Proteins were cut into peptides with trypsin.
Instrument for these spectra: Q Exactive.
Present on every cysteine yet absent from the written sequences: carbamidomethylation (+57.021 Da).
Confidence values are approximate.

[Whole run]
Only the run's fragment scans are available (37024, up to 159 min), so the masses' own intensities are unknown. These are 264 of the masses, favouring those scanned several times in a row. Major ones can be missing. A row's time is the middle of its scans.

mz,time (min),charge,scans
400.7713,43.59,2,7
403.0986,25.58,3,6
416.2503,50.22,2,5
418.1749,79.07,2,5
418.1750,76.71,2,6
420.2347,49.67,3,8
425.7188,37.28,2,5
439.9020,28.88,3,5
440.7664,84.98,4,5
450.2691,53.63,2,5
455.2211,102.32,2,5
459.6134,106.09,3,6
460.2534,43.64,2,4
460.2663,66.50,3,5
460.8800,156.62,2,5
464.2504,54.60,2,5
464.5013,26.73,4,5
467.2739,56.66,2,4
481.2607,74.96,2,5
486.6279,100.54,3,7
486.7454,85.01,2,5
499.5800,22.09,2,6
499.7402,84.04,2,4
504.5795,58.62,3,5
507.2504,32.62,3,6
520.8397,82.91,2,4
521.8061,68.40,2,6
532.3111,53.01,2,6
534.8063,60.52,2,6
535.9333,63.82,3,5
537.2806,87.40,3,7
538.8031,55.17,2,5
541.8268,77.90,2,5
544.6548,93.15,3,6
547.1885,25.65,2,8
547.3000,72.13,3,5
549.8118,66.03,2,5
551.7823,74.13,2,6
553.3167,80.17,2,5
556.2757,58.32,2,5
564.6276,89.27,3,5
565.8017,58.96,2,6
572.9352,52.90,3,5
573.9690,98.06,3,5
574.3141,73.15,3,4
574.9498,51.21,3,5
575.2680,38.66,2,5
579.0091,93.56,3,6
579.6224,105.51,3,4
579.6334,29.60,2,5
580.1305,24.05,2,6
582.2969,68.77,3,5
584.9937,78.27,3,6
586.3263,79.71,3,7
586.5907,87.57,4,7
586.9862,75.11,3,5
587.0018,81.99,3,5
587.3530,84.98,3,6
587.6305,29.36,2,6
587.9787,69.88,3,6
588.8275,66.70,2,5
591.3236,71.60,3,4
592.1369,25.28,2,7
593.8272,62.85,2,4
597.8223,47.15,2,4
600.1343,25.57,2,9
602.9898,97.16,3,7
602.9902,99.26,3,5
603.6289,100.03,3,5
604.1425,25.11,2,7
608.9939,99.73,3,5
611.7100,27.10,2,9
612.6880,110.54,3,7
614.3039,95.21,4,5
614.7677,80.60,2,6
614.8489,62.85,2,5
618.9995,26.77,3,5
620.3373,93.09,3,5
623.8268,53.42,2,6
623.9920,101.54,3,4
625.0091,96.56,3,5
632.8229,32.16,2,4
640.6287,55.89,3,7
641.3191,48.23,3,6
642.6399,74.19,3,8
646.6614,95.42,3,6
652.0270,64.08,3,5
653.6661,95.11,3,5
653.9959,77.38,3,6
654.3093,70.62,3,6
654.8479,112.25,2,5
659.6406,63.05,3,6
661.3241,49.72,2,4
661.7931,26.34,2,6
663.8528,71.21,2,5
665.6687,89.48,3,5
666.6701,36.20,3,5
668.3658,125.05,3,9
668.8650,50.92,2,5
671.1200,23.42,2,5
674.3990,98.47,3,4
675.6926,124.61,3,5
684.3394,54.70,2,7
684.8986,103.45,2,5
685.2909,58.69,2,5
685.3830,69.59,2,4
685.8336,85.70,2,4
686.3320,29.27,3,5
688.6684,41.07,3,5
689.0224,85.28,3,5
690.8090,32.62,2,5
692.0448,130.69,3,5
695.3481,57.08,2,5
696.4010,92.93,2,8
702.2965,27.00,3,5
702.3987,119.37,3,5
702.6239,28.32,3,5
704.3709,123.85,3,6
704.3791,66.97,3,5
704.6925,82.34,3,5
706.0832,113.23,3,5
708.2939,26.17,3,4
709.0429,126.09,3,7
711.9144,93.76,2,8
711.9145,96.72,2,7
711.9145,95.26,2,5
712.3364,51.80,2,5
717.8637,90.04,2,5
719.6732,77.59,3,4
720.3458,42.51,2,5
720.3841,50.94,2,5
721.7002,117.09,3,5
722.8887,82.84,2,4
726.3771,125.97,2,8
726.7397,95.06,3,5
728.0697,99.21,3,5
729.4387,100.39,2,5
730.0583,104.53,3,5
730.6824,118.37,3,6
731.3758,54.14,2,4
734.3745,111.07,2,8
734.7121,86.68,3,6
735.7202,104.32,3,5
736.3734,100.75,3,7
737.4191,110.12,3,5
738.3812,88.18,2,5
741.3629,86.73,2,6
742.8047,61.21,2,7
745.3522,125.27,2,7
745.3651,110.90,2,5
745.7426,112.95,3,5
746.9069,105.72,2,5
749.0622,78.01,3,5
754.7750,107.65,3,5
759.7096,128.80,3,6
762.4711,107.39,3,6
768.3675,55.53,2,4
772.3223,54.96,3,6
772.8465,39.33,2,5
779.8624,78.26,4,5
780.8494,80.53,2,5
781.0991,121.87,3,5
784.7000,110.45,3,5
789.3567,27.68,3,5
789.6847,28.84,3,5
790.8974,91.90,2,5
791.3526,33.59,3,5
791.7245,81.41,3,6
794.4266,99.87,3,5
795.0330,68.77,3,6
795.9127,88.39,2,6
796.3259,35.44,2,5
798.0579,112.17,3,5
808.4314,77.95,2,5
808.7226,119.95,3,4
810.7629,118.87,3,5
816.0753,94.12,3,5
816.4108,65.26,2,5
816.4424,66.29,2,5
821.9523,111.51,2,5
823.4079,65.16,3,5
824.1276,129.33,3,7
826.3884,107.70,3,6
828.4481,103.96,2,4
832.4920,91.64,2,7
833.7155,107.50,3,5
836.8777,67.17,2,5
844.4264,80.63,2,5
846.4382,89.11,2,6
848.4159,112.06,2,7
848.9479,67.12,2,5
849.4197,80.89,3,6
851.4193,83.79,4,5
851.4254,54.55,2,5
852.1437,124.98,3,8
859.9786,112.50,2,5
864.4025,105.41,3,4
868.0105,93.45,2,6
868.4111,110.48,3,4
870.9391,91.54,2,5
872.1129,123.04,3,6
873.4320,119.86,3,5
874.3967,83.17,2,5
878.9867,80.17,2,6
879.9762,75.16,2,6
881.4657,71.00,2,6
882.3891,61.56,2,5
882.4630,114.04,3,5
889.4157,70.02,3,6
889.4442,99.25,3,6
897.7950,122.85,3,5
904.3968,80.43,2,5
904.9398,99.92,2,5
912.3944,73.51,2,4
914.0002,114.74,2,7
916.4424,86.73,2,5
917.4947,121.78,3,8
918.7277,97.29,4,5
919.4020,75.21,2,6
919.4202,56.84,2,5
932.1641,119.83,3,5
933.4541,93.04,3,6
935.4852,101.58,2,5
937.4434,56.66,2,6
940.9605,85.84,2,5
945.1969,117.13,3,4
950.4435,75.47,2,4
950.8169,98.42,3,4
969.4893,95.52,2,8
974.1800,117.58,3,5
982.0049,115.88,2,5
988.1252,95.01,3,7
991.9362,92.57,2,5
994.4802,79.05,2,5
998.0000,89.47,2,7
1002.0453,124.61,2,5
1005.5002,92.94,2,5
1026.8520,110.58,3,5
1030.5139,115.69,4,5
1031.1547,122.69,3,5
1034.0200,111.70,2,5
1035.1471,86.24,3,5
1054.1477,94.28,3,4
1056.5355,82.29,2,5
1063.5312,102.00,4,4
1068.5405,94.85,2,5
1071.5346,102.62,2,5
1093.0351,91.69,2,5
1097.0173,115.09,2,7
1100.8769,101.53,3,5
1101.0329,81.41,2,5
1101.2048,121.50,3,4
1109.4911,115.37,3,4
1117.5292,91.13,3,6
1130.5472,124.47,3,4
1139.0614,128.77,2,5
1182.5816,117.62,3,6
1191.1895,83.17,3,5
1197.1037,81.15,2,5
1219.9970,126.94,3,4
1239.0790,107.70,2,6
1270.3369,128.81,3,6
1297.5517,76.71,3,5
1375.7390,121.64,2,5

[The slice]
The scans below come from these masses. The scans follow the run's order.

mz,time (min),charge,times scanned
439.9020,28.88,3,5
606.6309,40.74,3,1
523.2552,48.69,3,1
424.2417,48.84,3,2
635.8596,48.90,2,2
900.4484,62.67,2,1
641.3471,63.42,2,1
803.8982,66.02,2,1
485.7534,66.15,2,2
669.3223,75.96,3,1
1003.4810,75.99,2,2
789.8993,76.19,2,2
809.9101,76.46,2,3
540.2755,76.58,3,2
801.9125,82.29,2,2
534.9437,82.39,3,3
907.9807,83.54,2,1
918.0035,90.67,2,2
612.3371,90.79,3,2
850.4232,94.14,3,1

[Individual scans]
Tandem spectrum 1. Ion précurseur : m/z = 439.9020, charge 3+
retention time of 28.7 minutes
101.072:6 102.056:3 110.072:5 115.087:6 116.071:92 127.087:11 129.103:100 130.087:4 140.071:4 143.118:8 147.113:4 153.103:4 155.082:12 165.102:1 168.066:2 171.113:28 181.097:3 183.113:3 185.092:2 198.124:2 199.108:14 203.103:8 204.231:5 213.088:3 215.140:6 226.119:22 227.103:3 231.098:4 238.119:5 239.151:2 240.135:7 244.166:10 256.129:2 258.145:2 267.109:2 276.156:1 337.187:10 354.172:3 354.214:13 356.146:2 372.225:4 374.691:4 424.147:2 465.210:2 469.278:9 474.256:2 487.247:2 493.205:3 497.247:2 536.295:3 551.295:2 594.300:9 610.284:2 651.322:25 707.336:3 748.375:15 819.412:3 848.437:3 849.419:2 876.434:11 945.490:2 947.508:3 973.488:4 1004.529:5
Ranking: unassigned

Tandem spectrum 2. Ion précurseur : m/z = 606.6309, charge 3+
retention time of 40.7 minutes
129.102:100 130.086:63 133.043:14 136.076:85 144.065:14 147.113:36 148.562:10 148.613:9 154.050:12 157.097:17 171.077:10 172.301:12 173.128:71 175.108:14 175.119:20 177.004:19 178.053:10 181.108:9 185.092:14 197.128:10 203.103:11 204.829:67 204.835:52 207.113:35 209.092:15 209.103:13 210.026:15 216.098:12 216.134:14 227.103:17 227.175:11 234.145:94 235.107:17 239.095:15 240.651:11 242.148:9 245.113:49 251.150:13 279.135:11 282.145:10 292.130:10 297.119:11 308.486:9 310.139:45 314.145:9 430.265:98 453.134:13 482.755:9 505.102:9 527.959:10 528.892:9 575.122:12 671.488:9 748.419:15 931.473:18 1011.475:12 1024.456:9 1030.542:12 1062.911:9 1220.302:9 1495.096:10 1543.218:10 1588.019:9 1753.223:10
Ranking:
1) [+42.0106]-TTTEGQQVEEKDPVSK	90%
Ion assignments:
129.10	y1-H2O
130.09	y1-NH3
144.07	b1
147.11	y1
216.13	y2-H2O
227.10	b2-H2O
234.15	y2
245.11	b2
314.15	internal GQQ
430.27	y4
931.47	y8
1030.54	y9

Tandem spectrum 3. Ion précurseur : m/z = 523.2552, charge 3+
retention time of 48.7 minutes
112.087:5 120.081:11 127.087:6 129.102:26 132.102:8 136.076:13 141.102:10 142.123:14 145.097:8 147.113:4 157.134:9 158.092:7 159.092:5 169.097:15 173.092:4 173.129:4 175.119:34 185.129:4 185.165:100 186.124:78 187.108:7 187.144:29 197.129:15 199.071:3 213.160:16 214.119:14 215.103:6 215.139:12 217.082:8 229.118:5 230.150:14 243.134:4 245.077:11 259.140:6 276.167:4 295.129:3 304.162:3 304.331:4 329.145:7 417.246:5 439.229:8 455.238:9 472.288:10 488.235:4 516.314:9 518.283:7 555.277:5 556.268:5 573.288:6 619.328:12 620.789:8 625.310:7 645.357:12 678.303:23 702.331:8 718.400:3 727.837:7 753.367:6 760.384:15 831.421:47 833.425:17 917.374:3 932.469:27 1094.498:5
Ranking:
1) LVDESDRQWYTR	99%
Ion assignments:
112.09	immonium R-NH3
136.08	immonium Y
158.09	y1-NH3
159.09	immonium W
175.12	y1
185.17	a2
213.16	b2
259.14	y2-NH3
276.17	y2
439.23	y3
455.24	y6++
556.27	y8++
620.79	y9++
625.31	y4
678.30	y10++
727.84	y11++
753.37	y5
1094.50	y8-NH3

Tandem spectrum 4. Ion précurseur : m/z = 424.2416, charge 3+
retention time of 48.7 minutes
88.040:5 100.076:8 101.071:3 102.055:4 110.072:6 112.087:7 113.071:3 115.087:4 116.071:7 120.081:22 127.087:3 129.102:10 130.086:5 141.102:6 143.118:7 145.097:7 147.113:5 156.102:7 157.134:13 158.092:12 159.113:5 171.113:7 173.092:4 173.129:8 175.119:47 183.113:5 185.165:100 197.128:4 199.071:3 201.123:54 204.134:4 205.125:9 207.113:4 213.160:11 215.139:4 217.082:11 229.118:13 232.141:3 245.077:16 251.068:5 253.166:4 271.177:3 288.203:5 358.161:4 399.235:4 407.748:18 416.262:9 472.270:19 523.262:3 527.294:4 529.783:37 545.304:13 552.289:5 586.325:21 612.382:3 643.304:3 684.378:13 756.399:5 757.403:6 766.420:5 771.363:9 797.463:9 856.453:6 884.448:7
Ranking: none found

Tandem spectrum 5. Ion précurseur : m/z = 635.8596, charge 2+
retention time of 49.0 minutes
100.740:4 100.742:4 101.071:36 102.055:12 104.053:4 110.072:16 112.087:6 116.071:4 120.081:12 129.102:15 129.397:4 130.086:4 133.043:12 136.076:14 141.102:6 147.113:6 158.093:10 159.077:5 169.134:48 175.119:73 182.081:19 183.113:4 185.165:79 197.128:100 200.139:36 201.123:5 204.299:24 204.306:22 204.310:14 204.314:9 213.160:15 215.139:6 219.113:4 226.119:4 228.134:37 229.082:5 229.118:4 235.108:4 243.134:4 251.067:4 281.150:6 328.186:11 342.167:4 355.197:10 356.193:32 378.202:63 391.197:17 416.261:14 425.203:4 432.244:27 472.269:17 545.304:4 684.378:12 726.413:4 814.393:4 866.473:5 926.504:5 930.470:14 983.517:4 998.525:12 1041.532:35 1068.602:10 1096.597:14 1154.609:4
Ranking: none found

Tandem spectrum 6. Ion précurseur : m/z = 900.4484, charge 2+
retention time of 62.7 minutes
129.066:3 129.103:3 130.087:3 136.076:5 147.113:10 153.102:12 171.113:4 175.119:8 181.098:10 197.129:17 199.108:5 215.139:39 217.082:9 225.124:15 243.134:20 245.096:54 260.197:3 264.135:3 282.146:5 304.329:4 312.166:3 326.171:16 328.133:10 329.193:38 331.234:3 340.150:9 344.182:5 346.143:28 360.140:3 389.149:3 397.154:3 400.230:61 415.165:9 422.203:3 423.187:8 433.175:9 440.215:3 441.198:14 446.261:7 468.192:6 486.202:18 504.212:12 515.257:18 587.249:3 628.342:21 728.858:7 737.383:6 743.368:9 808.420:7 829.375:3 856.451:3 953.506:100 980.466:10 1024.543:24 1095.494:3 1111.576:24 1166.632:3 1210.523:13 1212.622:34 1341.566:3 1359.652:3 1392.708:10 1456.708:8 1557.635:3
Ranking: unidentified

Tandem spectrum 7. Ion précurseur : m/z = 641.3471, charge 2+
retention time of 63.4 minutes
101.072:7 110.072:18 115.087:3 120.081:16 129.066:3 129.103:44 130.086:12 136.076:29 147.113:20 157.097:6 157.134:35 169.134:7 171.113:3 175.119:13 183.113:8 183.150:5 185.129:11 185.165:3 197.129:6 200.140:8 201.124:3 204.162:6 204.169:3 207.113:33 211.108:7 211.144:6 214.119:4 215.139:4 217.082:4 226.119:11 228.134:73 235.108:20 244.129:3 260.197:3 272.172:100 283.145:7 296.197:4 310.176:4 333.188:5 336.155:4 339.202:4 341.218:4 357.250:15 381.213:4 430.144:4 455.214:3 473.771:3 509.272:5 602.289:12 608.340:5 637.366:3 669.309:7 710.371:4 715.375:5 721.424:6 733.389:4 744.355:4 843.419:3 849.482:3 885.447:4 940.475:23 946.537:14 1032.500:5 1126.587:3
Ranking:
1) SFTPQLVQAYK	99%
Ion assignments:
101.07	immonium Q
120.08	immonium F
129.10	y1-H2O
130.09	y1-NH3
136.08	immonium Y
147.11	y1
207.11	a2
235.11	b2
310.18	y2
336.16	b3
339.20	internal PQL
381.21	y3
473.77	y8++
509.27	y4
608.34	y5
637.37	internal PQLVQA
721.42	y6
849.48	y7
946.54	y8
Likely interfering peptide: LNIPVEEVDPR (2+), giving y1 175.12, b2 228.13, y2 272.17, b3 341.22, y6 744.36, y7 843.42, y8 940.48

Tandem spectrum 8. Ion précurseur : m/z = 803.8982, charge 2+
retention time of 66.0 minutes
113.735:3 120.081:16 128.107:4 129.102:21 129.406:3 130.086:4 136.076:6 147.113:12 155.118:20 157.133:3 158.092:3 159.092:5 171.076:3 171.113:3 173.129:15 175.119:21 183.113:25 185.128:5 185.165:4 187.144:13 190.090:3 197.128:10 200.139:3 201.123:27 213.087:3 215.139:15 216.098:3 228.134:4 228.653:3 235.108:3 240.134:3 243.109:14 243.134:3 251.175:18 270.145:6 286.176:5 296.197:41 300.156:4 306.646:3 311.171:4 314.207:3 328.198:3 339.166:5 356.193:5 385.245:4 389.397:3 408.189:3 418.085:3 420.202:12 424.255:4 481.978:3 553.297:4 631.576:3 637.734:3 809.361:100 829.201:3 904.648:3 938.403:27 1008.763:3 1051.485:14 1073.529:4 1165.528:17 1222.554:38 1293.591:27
Ranking:
1) VTIAGNLEPYEMNR	99%
Ion assignments:
136.08	immonium Y
157.13	internal IA-CO
158.09	y1-NH3
173.13	a2
175.12	y1
183.11	b2-H2O
185.13	internal IA
187.14	internal TI-CO
197.13	internal TI-H2O
200.14	internal NL-CO
201.12	b2
215.14	internal TI
228.13	internal NL
243.11	internal AGN
243.13	internal LE
286.18	internal TIA
296.20	b3-H2O
314.21	b3
356.19	internal IAGN
385.25	b4
420.20	y3
424.26	b5-H2O
809.36	y6
938.40	y7
1051.49	y8
1165.53	y9
1222.55	y10
1293.59	y11

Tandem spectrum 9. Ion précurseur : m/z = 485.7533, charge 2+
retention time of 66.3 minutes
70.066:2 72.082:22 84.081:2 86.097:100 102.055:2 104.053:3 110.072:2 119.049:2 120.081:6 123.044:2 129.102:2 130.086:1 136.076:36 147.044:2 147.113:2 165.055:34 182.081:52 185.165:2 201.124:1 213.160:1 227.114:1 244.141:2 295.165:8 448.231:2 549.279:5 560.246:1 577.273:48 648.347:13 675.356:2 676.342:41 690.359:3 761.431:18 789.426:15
Ranking:
1) SRGFEVLY	99%
Ion assignments:
72.08	immonium V
86.10	immonium L/I
102.06	immonium E
120.08	immonium F
136.08	immonium Y
182.08	y1
185.17	internal VL-CO
213.16	internal VL
227.11	b2-NH3
244.14	b2
295.17	y2
448.23	b4
549.28	a5
560.25	b5-NH3
577.27	b5
648.35	a6
676.34	b6
761.43	a7
789.43	b7

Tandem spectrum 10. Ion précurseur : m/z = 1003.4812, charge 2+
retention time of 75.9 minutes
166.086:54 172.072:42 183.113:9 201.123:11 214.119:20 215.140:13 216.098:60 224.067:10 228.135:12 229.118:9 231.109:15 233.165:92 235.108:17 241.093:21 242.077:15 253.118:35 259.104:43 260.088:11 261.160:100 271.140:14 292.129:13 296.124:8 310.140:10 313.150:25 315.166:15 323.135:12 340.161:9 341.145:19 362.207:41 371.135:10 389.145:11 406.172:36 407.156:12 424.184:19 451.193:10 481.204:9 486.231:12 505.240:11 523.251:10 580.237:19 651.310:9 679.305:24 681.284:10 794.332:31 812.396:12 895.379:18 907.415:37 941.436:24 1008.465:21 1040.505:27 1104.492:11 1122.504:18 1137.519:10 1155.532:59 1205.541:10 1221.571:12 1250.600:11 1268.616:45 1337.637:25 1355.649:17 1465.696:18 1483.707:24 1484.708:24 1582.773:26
Ranking:
1) FLTPSEHEVDISQVNGSF	99%
Ion assignments:
166.09	y1
172.07	internal NG
183.11	internal IS-H2O
201.12	internal IS
214.12	internal VN
215.14	internal LT
216.10	internal SQ
228.14	internal QV
229.12	internal EV
233.17	a2
235.11	y2-H2O
241.09	internal NGS-H2O
253.12	y2
259.10	internal NGS
261.16	b2
271.14	internal VNG
292.13	y3-H2O
310.14	y3
315.17	internal SQV
362.21	b3
406.17	y4-H2O
407.16	y4-NH3
424.18	y4
451.19	internal PSEH
481.20	internal HEVD
505.24	y5-H2O
523.25	y5
580.24	internal PSEHE
651.31	y6
679.31	internal PSEHEV
812.40	b7
941.44	b8
1040.51	b9
1137.52	b10-H2O
1155.53	b10
1250.60	b11-H2O
1268.62	b11
1337.64	b12-H2O
1355.65	b12
1465.70	b13-H2O
1483.71	b13
1484.71	b13 M+1
1582.77	b14

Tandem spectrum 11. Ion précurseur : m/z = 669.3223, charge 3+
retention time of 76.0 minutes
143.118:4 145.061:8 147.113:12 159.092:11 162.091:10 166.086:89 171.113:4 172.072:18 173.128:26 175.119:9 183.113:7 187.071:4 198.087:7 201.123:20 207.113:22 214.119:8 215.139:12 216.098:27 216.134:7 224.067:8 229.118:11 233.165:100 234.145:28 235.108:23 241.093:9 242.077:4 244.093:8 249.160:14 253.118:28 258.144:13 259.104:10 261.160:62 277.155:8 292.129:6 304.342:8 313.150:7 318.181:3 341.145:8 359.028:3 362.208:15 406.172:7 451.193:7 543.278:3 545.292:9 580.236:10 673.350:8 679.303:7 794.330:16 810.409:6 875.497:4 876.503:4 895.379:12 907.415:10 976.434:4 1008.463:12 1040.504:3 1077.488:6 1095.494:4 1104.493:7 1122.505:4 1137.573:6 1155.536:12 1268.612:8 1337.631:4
Same neutral mass as scan 10, in a different charge state and at about the same time. The peaks in common include that scan's b2, b3, b9, b10, b11, y1 and y2.
Ranking:
1) FLTPSEHEVDISQVNGSF	90%
Ion assignments:
145.06	internal GS
166.09	y1
172.07	internal NG
173.13	internal IS-CO
183.11	internal IS-H2O
198.09	internal SQ-H2O
201.12	internal IS
214.12	internal VN
215.14	internal LT
216.10	internal SQ
229.12	internal EV
233.17	a2
235.11	y2-H2O
241.09	internal NGS-H2O
253.12	y2
259.10	internal NGS
261.16	b2
292.13	y3-H2O
362.21	b3
406.17	y4-H2O
451.19	internal PSEH
580.24	internal PSEHE
679.30	internal PSEHEV
1040.50	b9
1155.54	b10
1268.61	b11
1337.63	b12-H2O

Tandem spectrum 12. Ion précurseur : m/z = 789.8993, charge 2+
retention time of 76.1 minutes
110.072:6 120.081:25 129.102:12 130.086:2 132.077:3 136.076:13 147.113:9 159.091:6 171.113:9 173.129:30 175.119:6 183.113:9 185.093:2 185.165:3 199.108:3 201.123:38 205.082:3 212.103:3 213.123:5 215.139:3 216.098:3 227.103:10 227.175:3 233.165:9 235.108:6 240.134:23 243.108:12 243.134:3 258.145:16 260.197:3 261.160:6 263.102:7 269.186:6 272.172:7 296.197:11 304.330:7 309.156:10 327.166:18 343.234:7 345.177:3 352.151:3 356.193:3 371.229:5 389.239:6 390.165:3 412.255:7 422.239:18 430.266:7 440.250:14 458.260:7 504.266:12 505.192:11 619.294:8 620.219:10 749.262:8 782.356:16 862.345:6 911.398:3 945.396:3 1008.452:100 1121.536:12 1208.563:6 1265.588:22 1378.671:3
Ranking:
1) ISLGSLPEYDDELK	99%
Ion assignments:
129.10	y1-H2O
130.09	y1-NH3
136.08	immonium Y
147.11	y1
171.11	internal LG
173.13	a2
183.11	b2-H2O
199.11	internal PE-CO
201.12	b2
215.14	internal EL-CO
227.10	internal PE
240.13	internal SLG-H2O
243.13	internal EL
258.15	internal SLG
260.20	y2
296.20	b3-H2O
343.23	a4
345.18	internal SLGS
371.23	b4
389.24	y3
390.17	internal PEY
430.27	a5
440.25	b5-H2O
458.26	b5
504.27	y4
505.19	internal PEYD
619.29	y5
620.22	internal PEYDD
749.26	internal PEYDDE
782.36	y6
911.40	y7
1008.45	y8
1121.54	y9
1208.56	y10
1265.59	y11
1378.67	y12

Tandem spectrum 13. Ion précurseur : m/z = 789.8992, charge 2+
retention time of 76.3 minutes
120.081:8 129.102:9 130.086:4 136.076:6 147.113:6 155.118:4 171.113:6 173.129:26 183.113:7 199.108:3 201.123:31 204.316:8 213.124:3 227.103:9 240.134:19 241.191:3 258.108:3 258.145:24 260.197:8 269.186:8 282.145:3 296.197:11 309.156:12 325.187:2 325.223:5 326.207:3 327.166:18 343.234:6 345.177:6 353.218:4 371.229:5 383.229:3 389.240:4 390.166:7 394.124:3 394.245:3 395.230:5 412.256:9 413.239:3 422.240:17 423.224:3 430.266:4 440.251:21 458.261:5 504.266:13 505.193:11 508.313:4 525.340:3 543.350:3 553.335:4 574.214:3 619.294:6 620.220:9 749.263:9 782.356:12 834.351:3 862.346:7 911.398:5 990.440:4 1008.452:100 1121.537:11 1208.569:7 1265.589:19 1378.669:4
The same precursor as scan 12 and at about the same time. The peaks in common include scan 12's y5, y6, y7, y8, y9, y10, y11 and y12.
Ranking:
1) ISLGSLPEYDDELK	99%
Ion assignments:
129.10	y1-H2O
130.09	y1-NH3
136.08	immonium Y
147.11	y1
171.11	internal LG
173.13	a2
183.11	b2-H2O
199.11	internal PE-CO
201.12	b2
227.10	internal PE
240.13	internal SLG-H2O
258.15	internal SLG
260.20	y2
296.20	b3-H2O
343.23	a4
345.18	internal SLGS
353.22	b4-H2O
371.23	b4
389.24	y3
390.17	internal PEY
394.12	internal YDD
430.27	a5
440.25	b5-H2O
458.26	b5
504.27	y4
505.19	internal PEYD
553.34	b6-H2O
619.29	y5
620.22	internal PEYDD
749.26	internal PEYDDE
782.36	y6
911.40	y7
990.44	y8-H2O
1008.45	y8
1121.54	y9
1208.57	y10
1265.59	y11
1378.67	y12

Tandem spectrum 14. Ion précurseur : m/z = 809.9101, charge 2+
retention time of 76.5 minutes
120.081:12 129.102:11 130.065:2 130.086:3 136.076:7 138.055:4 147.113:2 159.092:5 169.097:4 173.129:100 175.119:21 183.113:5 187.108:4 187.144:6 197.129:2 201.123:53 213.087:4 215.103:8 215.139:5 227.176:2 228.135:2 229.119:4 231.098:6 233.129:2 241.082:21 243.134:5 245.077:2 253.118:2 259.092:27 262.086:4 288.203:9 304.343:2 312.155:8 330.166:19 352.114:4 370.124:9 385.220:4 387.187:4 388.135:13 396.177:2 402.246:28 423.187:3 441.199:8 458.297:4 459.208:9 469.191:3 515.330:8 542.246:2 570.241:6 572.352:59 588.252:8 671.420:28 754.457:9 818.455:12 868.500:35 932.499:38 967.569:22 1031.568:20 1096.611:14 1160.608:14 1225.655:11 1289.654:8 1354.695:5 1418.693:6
Ranking:
1) SLEEEVNM[+15.9949]VGINLR	99%
Ion assignments:
173.13	a2
175.12	y1
183.11	b2-H2O
201.12	b2
215.14	internal LE-CO
228.14	internal IN
229.12	internal EV
231.10	internal EE-CO
241.08	internal EE-H2O
243.13	internal LE
259.09	internal EE
262.09	internal NM[+15.9949]
288.20	y2
312.16	b3-H2O
330.17	b3
370.12	internal EEE-H2O
385.22	y3-NH3
388.14	internal EEE
402.25	y3
441.20	b4-H2O
459.21	b4
515.33	y4
570.24	b5-H2O
572.35	y5
588.25	b5
671.42	y6
754.46	y7-CH4SO
818.46	y7
868.50	y8-CH4SO
932.50	y8
967.57	y9-CH4SO
1031.57	y9
1096.61	y10-CH4SO
1160.61	y10
1225.66	y11-CH4SO
1289.65	y11
1354.70	y12-CH4SO
1418.69	y12

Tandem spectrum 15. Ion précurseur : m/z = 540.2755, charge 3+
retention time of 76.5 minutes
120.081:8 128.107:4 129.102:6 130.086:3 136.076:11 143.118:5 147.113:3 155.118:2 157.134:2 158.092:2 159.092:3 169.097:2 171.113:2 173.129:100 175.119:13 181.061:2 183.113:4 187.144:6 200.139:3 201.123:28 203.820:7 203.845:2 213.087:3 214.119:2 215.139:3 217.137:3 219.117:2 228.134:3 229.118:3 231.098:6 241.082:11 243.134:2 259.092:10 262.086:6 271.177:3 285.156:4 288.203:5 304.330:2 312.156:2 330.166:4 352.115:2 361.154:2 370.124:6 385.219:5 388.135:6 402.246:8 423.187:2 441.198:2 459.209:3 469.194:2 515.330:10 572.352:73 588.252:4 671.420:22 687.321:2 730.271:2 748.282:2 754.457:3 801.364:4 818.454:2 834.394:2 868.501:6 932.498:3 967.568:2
The same neutral mass as scan 14, at another charge and at about the same time. The peaks in common include scan 14's y1, y2, y3, y4, y5, y6, y7 and y8.
Ranking:
1) SLEEEVNM[+15.9949]VGINLR	99%
Ion assignments:
143.12	internal GI-CO
158.09	y1-NH3
171.11	internal GI
173.13	a2
175.12	y1
183.11	b2-H2O
200.14	internal IN-CO
201.12	b2
214.12	internal VN
215.14	internal LE-CO
228.13	internal IN
229.12	internal EV
231.10	internal EE-CO
241.08	internal EE-H2O
243.13	internal LE
259.09	internal EE
262.09	internal NM[+15.9949]
271.18	y2-NH3
285.16	internal GIN
288.20	y2
312.16	b3-H2O
330.17	b3
361.15	internal VNM[+15.9949]
370.12	internal EEE-H2O
385.22	y3-NH3
388.14	internal EEE
402.25	y3
441.20	b4-H2O
459.21	b4
515.33	y4
572.35	y5
588.25	b5
671.42	y6
687.32	b6
754.46	y7-CH4SO
801.36	b7
818.45	y7
868.50	y8-CH4SO
932.50	y8
967.57	y9-CH4SO

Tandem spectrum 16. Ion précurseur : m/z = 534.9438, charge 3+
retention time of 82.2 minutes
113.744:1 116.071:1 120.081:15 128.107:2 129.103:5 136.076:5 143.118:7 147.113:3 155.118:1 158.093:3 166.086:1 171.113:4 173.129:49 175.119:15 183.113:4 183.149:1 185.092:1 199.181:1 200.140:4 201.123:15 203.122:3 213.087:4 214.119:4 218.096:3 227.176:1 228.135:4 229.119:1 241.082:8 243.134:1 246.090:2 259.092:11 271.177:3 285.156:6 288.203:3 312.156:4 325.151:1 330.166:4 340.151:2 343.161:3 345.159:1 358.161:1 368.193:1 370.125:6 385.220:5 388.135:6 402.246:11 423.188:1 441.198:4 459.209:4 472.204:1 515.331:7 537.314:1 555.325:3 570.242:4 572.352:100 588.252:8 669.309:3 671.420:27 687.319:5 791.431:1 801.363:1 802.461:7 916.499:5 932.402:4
Against scan 15, this peptide measures about 16.00 Da lighter. Recurring here: that scan's b6, b7, y1, y2, y3, y4, y5 and y6. Shifted by that mass: that scan's y7 to 802.46, y8 to 916.50.
Ranking:
1) SLEEEVNMVGINLR	99%
Ion assignments:
143.12	internal GI-CO
158.09	y1-NH3
171.11	internal GI
173.13	a2
175.12	y1
183.11	b2-H2O
200.14	internal IN-CO
201.12	b2
214.12	internal VN
218.10	internal NM-CO
228.14	internal IN
229.12	internal EV
241.08	internal EE-H2O
243.13	internal LE
246.09	internal NM
259.09	internal EE
271.18	y2-NH3
285.16	internal GIN
288.20	y2
312.16	b3-H2O
325.15	internal EVN-H2O
330.17	b3
340.15	internal EEV-H2O
343.16	internal EVN
345.16	internal VNM
358.16	internal EEV
370.13	internal EEE-H2O
385.22	y3-NH3
388.14	internal EEE
402.25	y3
441.20	b4-H2O
459.21	b4
472.20	internal EEVN
515.33	y4
555.33	y5-NH3
570.24	b5-H2O
572.35	y5
588.25	b5
669.31	b6-H2O
671.42	y6
687.32	b6
801.36	b7
802.46	y7
916.50	y8
932.40	b8

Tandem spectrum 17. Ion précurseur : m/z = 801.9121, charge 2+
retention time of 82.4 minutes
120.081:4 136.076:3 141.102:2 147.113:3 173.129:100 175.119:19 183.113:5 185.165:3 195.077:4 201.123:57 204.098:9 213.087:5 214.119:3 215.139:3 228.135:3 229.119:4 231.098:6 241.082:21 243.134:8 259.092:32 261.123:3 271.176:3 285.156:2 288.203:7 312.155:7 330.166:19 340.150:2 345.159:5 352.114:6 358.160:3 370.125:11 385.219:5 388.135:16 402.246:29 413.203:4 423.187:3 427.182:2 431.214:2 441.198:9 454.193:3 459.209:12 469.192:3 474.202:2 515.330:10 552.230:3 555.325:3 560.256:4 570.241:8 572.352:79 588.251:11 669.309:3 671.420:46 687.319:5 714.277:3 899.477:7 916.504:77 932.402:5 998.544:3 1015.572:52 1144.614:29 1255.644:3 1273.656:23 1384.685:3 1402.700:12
Same neutral mass as scan 16, in a different charge state and at about the same time. The peaks in common include that scan's b8, y1, y2, y3, y4, y5, y6 and y8.
Ranking:
1) SLEEEVNMVGINLR	99%
Ion assignments:
173.13	a2
175.12	y1
183.11	b2-H2O
201.12	b2
214.12	internal VN
215.14	internal LE-CO
228.14	internal IN
229.12	internal EV
231.10	internal EE-CO
241.08	internal EE-H2O
243.13	internal LE
259.09	internal EE
271.18	y2-NH3
285.16	internal GIN
288.20	y2
312.16	b3-H2O
330.17	b3
340.15	internal EEV-H2O
345.16	internal VNM
358.16	internal EEV
370.13	internal EEE-H2O
385.22	y3-NH3
388.14	internal EEE
402.25	y3
431.21	a4
441.20	b4-H2O
459.21	b4
474.20	internal EVNM
515.33	y4
555.33	y5-NH3
560.26	a5
570.24	b5-H2O
572.35	y5
588.25	b5
669.31	b6-H2O
671.42	y6
687.32	b6
899.48	y8-NH3
916.50	y8
932.40	b8
998.54	y9-NH3
1015.57	y9
1144.61	y10
1255.64	y11-H2O
1273.66	y11
1384.69	y12-H2O
1402.70	y12

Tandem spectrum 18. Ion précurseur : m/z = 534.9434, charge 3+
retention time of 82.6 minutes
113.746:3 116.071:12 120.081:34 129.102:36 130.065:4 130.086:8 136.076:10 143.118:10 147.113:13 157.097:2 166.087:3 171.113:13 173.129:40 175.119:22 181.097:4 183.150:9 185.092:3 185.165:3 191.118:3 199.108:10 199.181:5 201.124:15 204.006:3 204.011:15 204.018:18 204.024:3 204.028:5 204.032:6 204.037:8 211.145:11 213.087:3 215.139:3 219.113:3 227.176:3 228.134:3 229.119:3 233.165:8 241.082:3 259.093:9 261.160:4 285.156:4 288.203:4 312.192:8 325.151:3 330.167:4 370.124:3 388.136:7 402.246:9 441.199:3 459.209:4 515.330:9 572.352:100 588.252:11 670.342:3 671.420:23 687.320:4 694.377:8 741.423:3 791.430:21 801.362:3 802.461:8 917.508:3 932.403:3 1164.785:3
Same precursor as scan 16 and at about the same time. Recurring here: that scan's b8, y1, y2, y3, y4, y5, y6 and y7.
Ranking:
1) SLEEEVNMVGINLR	99%
Ion assignments:
129.10	internal VG-CO
143.12	internal GI-CO
157.10	internal VG
171.11	internal GI
173.13	a2
175.12	y1
201.12	b2
228.13	internal IN
229.12	internal EV
241.08	internal EE-H2O
259.09	internal EE
285.16	internal GIN
288.20	y2
330.17	b3
370.12	internal EEE-H2O
388.14	internal EEE
402.25	y3
441.20	b4-H2O
459.21	b4
515.33	y4
572.35	y5
588.25	b5
671.42	y6
687.32	b6
801.36	b7
802.46	y7
932.40	b8

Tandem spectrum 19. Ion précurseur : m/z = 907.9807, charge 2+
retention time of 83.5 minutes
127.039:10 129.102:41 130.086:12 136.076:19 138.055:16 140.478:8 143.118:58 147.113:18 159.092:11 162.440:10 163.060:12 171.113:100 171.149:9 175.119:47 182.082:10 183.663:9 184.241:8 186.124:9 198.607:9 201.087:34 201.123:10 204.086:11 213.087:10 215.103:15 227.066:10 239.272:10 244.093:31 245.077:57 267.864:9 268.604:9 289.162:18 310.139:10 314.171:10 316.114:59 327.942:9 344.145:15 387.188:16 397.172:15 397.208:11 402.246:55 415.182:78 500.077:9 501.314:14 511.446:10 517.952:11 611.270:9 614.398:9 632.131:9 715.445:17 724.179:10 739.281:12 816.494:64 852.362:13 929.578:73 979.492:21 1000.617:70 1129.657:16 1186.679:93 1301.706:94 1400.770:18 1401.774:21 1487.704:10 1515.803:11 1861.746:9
Ranking:
1) VAEDVDGEALTTLVLNR	99%
Ion assignments:
143.12	a2
171.11	b2
175.12	y1
201.09	internal AE
215.10	internal DV
227.07	internal ED-H2O
245.08	internal ED
289.16	y2
314.17	internal EAL
316.11	internal AED
344.15	internal EDV
387.19	a4
397.17	b4-H2O
402.25	y3
415.18	b4
501.31	y4
611.27	b6-H2O
614.40	y5
715.45	y6
816.49	y7
929.58	y8
1000.62	y9
1129.66	y10
1186.68	y11
1301.71	y12
1400.77	y13
1401.77	y13 M+1
1515.80	y14

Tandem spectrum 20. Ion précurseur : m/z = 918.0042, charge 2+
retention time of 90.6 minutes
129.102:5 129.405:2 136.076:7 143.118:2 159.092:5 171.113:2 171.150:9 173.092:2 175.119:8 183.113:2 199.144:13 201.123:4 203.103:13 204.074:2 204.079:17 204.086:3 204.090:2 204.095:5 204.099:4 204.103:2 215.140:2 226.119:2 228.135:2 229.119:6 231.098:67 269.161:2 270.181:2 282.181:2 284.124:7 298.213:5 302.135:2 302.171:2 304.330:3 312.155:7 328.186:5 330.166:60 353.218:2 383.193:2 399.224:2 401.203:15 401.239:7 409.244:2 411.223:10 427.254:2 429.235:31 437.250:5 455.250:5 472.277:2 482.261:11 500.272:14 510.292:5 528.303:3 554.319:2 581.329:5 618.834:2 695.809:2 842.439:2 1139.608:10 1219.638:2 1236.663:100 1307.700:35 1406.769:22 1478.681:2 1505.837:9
Ranking:
1) TEVVVAPPTVYLEYVR	99%
Ion assignments:
136.08	immonium Y
143.12	internal VA-CO
171.11	internal VA
171.15	internal VV-CO
175.12	y1
183.11	internal TV-H2O
199.14	internal VV
201.12	internal TV
203.10	a2
229.12	internal EV
231.10	b2
270.18	internal VVA
298.21	internal VVV
302.17	a3
312.16	b3-H2O
328.19	internal EVV
330.17	b3
401.24	a4
411.22	b4-H2O
427.25	internal EVVV
429.24	b4
437.25	y3
510.29	b5-H2O
528.30	b5
581.33	b6-H2O
618.83	y10++
842.44	y6
1139.61	y9
1219.64	y10-NH3
1236.66	y10
1307.70	y11
1406.77	y12
1505.84	y13

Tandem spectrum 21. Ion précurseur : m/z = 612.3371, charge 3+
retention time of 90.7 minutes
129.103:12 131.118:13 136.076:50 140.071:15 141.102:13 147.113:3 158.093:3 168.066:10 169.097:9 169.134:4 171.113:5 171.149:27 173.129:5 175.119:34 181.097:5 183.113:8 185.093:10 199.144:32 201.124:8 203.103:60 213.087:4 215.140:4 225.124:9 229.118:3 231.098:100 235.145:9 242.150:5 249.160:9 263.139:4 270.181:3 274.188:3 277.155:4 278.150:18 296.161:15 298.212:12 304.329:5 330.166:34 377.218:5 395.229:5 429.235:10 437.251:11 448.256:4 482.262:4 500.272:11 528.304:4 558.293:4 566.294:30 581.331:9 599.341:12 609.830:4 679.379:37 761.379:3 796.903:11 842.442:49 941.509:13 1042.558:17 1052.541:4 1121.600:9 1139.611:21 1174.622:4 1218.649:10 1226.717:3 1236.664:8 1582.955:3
Same neutral mass as scan 20, at another charge and at about the same time. The peaks in common include scan 20's b3, b4, b5, y1, y3, y6, y9 and y10.
Ranking:
1) TEVVVAPPTVYLEYVR	99%
Ion assignments:
136.08	immonium Y
141.10	internal AP-CO
158.09	y1-NH3
169.10	internal AP
171.11	internal VA
171.15	internal VV-CO
173.13	internal TV-CO
175.12	y1
183.11	internal TV-H2O
199.14	internal VV
201.12	internal TV
203.10	a2
213.09	b2-H2O
229.12	internal EV
231.10	b2
235.15	internal VY-CO
249.16	internal YL-CO
263.14	internal VY
270.18	internal VVA
274.19	y2
277.16	internal YL
278.15	internal PPT-H2O
296.16	internal PPT
298.21	internal VVV
330.17	b3
395.23	internal PPTV
429.24	b4
437.25	y3
528.30	b5
558.29	internal PPTVY
566.29	y4
581.33	b6-H2O
599.34	b6
609.83	y10-H2O++
679.38	y5
842.44	y6
941.51	y7
1042.56	y8
1121.60	y9-H2O
1139.61	y9
1218.65	y10-H2O
1236.66	y10

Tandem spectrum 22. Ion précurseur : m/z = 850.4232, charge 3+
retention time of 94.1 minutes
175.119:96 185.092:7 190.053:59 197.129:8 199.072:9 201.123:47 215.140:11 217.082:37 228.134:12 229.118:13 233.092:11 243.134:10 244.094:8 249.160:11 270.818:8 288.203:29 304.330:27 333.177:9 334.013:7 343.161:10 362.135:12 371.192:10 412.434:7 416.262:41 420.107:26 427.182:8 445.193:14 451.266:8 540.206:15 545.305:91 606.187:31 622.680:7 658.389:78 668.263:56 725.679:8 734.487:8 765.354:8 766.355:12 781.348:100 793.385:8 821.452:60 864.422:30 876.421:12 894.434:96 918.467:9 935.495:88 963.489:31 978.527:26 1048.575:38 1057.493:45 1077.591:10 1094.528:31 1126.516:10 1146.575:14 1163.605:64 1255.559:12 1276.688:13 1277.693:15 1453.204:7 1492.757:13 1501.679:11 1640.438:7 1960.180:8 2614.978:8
Ranking:
1) ADHTDQILYSEIDLNYLEQIR	99%
Ion assignments:
175.12	y1
199.07	internal TD-H2O
201.12	internal ID-CO
215.14	internal EI-CO
217.08	internal TD
228.13	internal LN
229.12	internal ID
243.13	internal EI
244.09	internal DQ
288.20	y2
343.16	internal DLN
371.19	internal LEQ
416.26	y3
445.19	internal SEID
540.21	b5
545.31	y4
658.39	y5
668.26	b6
781.35	b7
821.45	y6
876.42	b8-H2O
894.43	b8
918.47	y7-NH3
935.50	y7
1048.58	y8
1057.49	b9
1126.52	b10-H2O
1146.58	y9-NH3
1163.61	y9
1255.56	b11-H2O
1276.69	y10
1277.69	y10 M+1
1492.76	y12
1501.68	b13

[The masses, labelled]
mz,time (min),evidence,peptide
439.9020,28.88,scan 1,unlabelled
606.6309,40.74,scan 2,[+42.0106]-TTTEGQQVEEKDPVSK
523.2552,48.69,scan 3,LVDESDRQWYTR
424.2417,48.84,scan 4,unlabelled
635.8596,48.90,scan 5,unlabelled
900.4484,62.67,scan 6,unlabelled
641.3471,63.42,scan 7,SFTPQLVQAYK
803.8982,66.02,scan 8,VTIAGNLEPYEMNR
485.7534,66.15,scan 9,SRGFEVLY
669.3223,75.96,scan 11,FLTPSEHEVDISQVNGSF
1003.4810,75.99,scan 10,FLTPSEHEVDISQVNGSF
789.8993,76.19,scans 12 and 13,ISLGSLPEYDDELK
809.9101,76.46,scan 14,SLEEEVNM[+15.9949]VGINLR
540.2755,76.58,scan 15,SLEEEVNM[+15.9949]VGINLR
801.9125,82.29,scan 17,SLEEEVNMVGINLR
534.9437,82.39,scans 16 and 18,SLEEEVNMVGINLR
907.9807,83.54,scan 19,VAEDVDGEALTTLVLNR
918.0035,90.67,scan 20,TEVVVAPPTVYLEYVR
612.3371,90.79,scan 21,TEVVVAPPTVYLEYVR
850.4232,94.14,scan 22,ADHTDQILYSEIDLNYLEQIR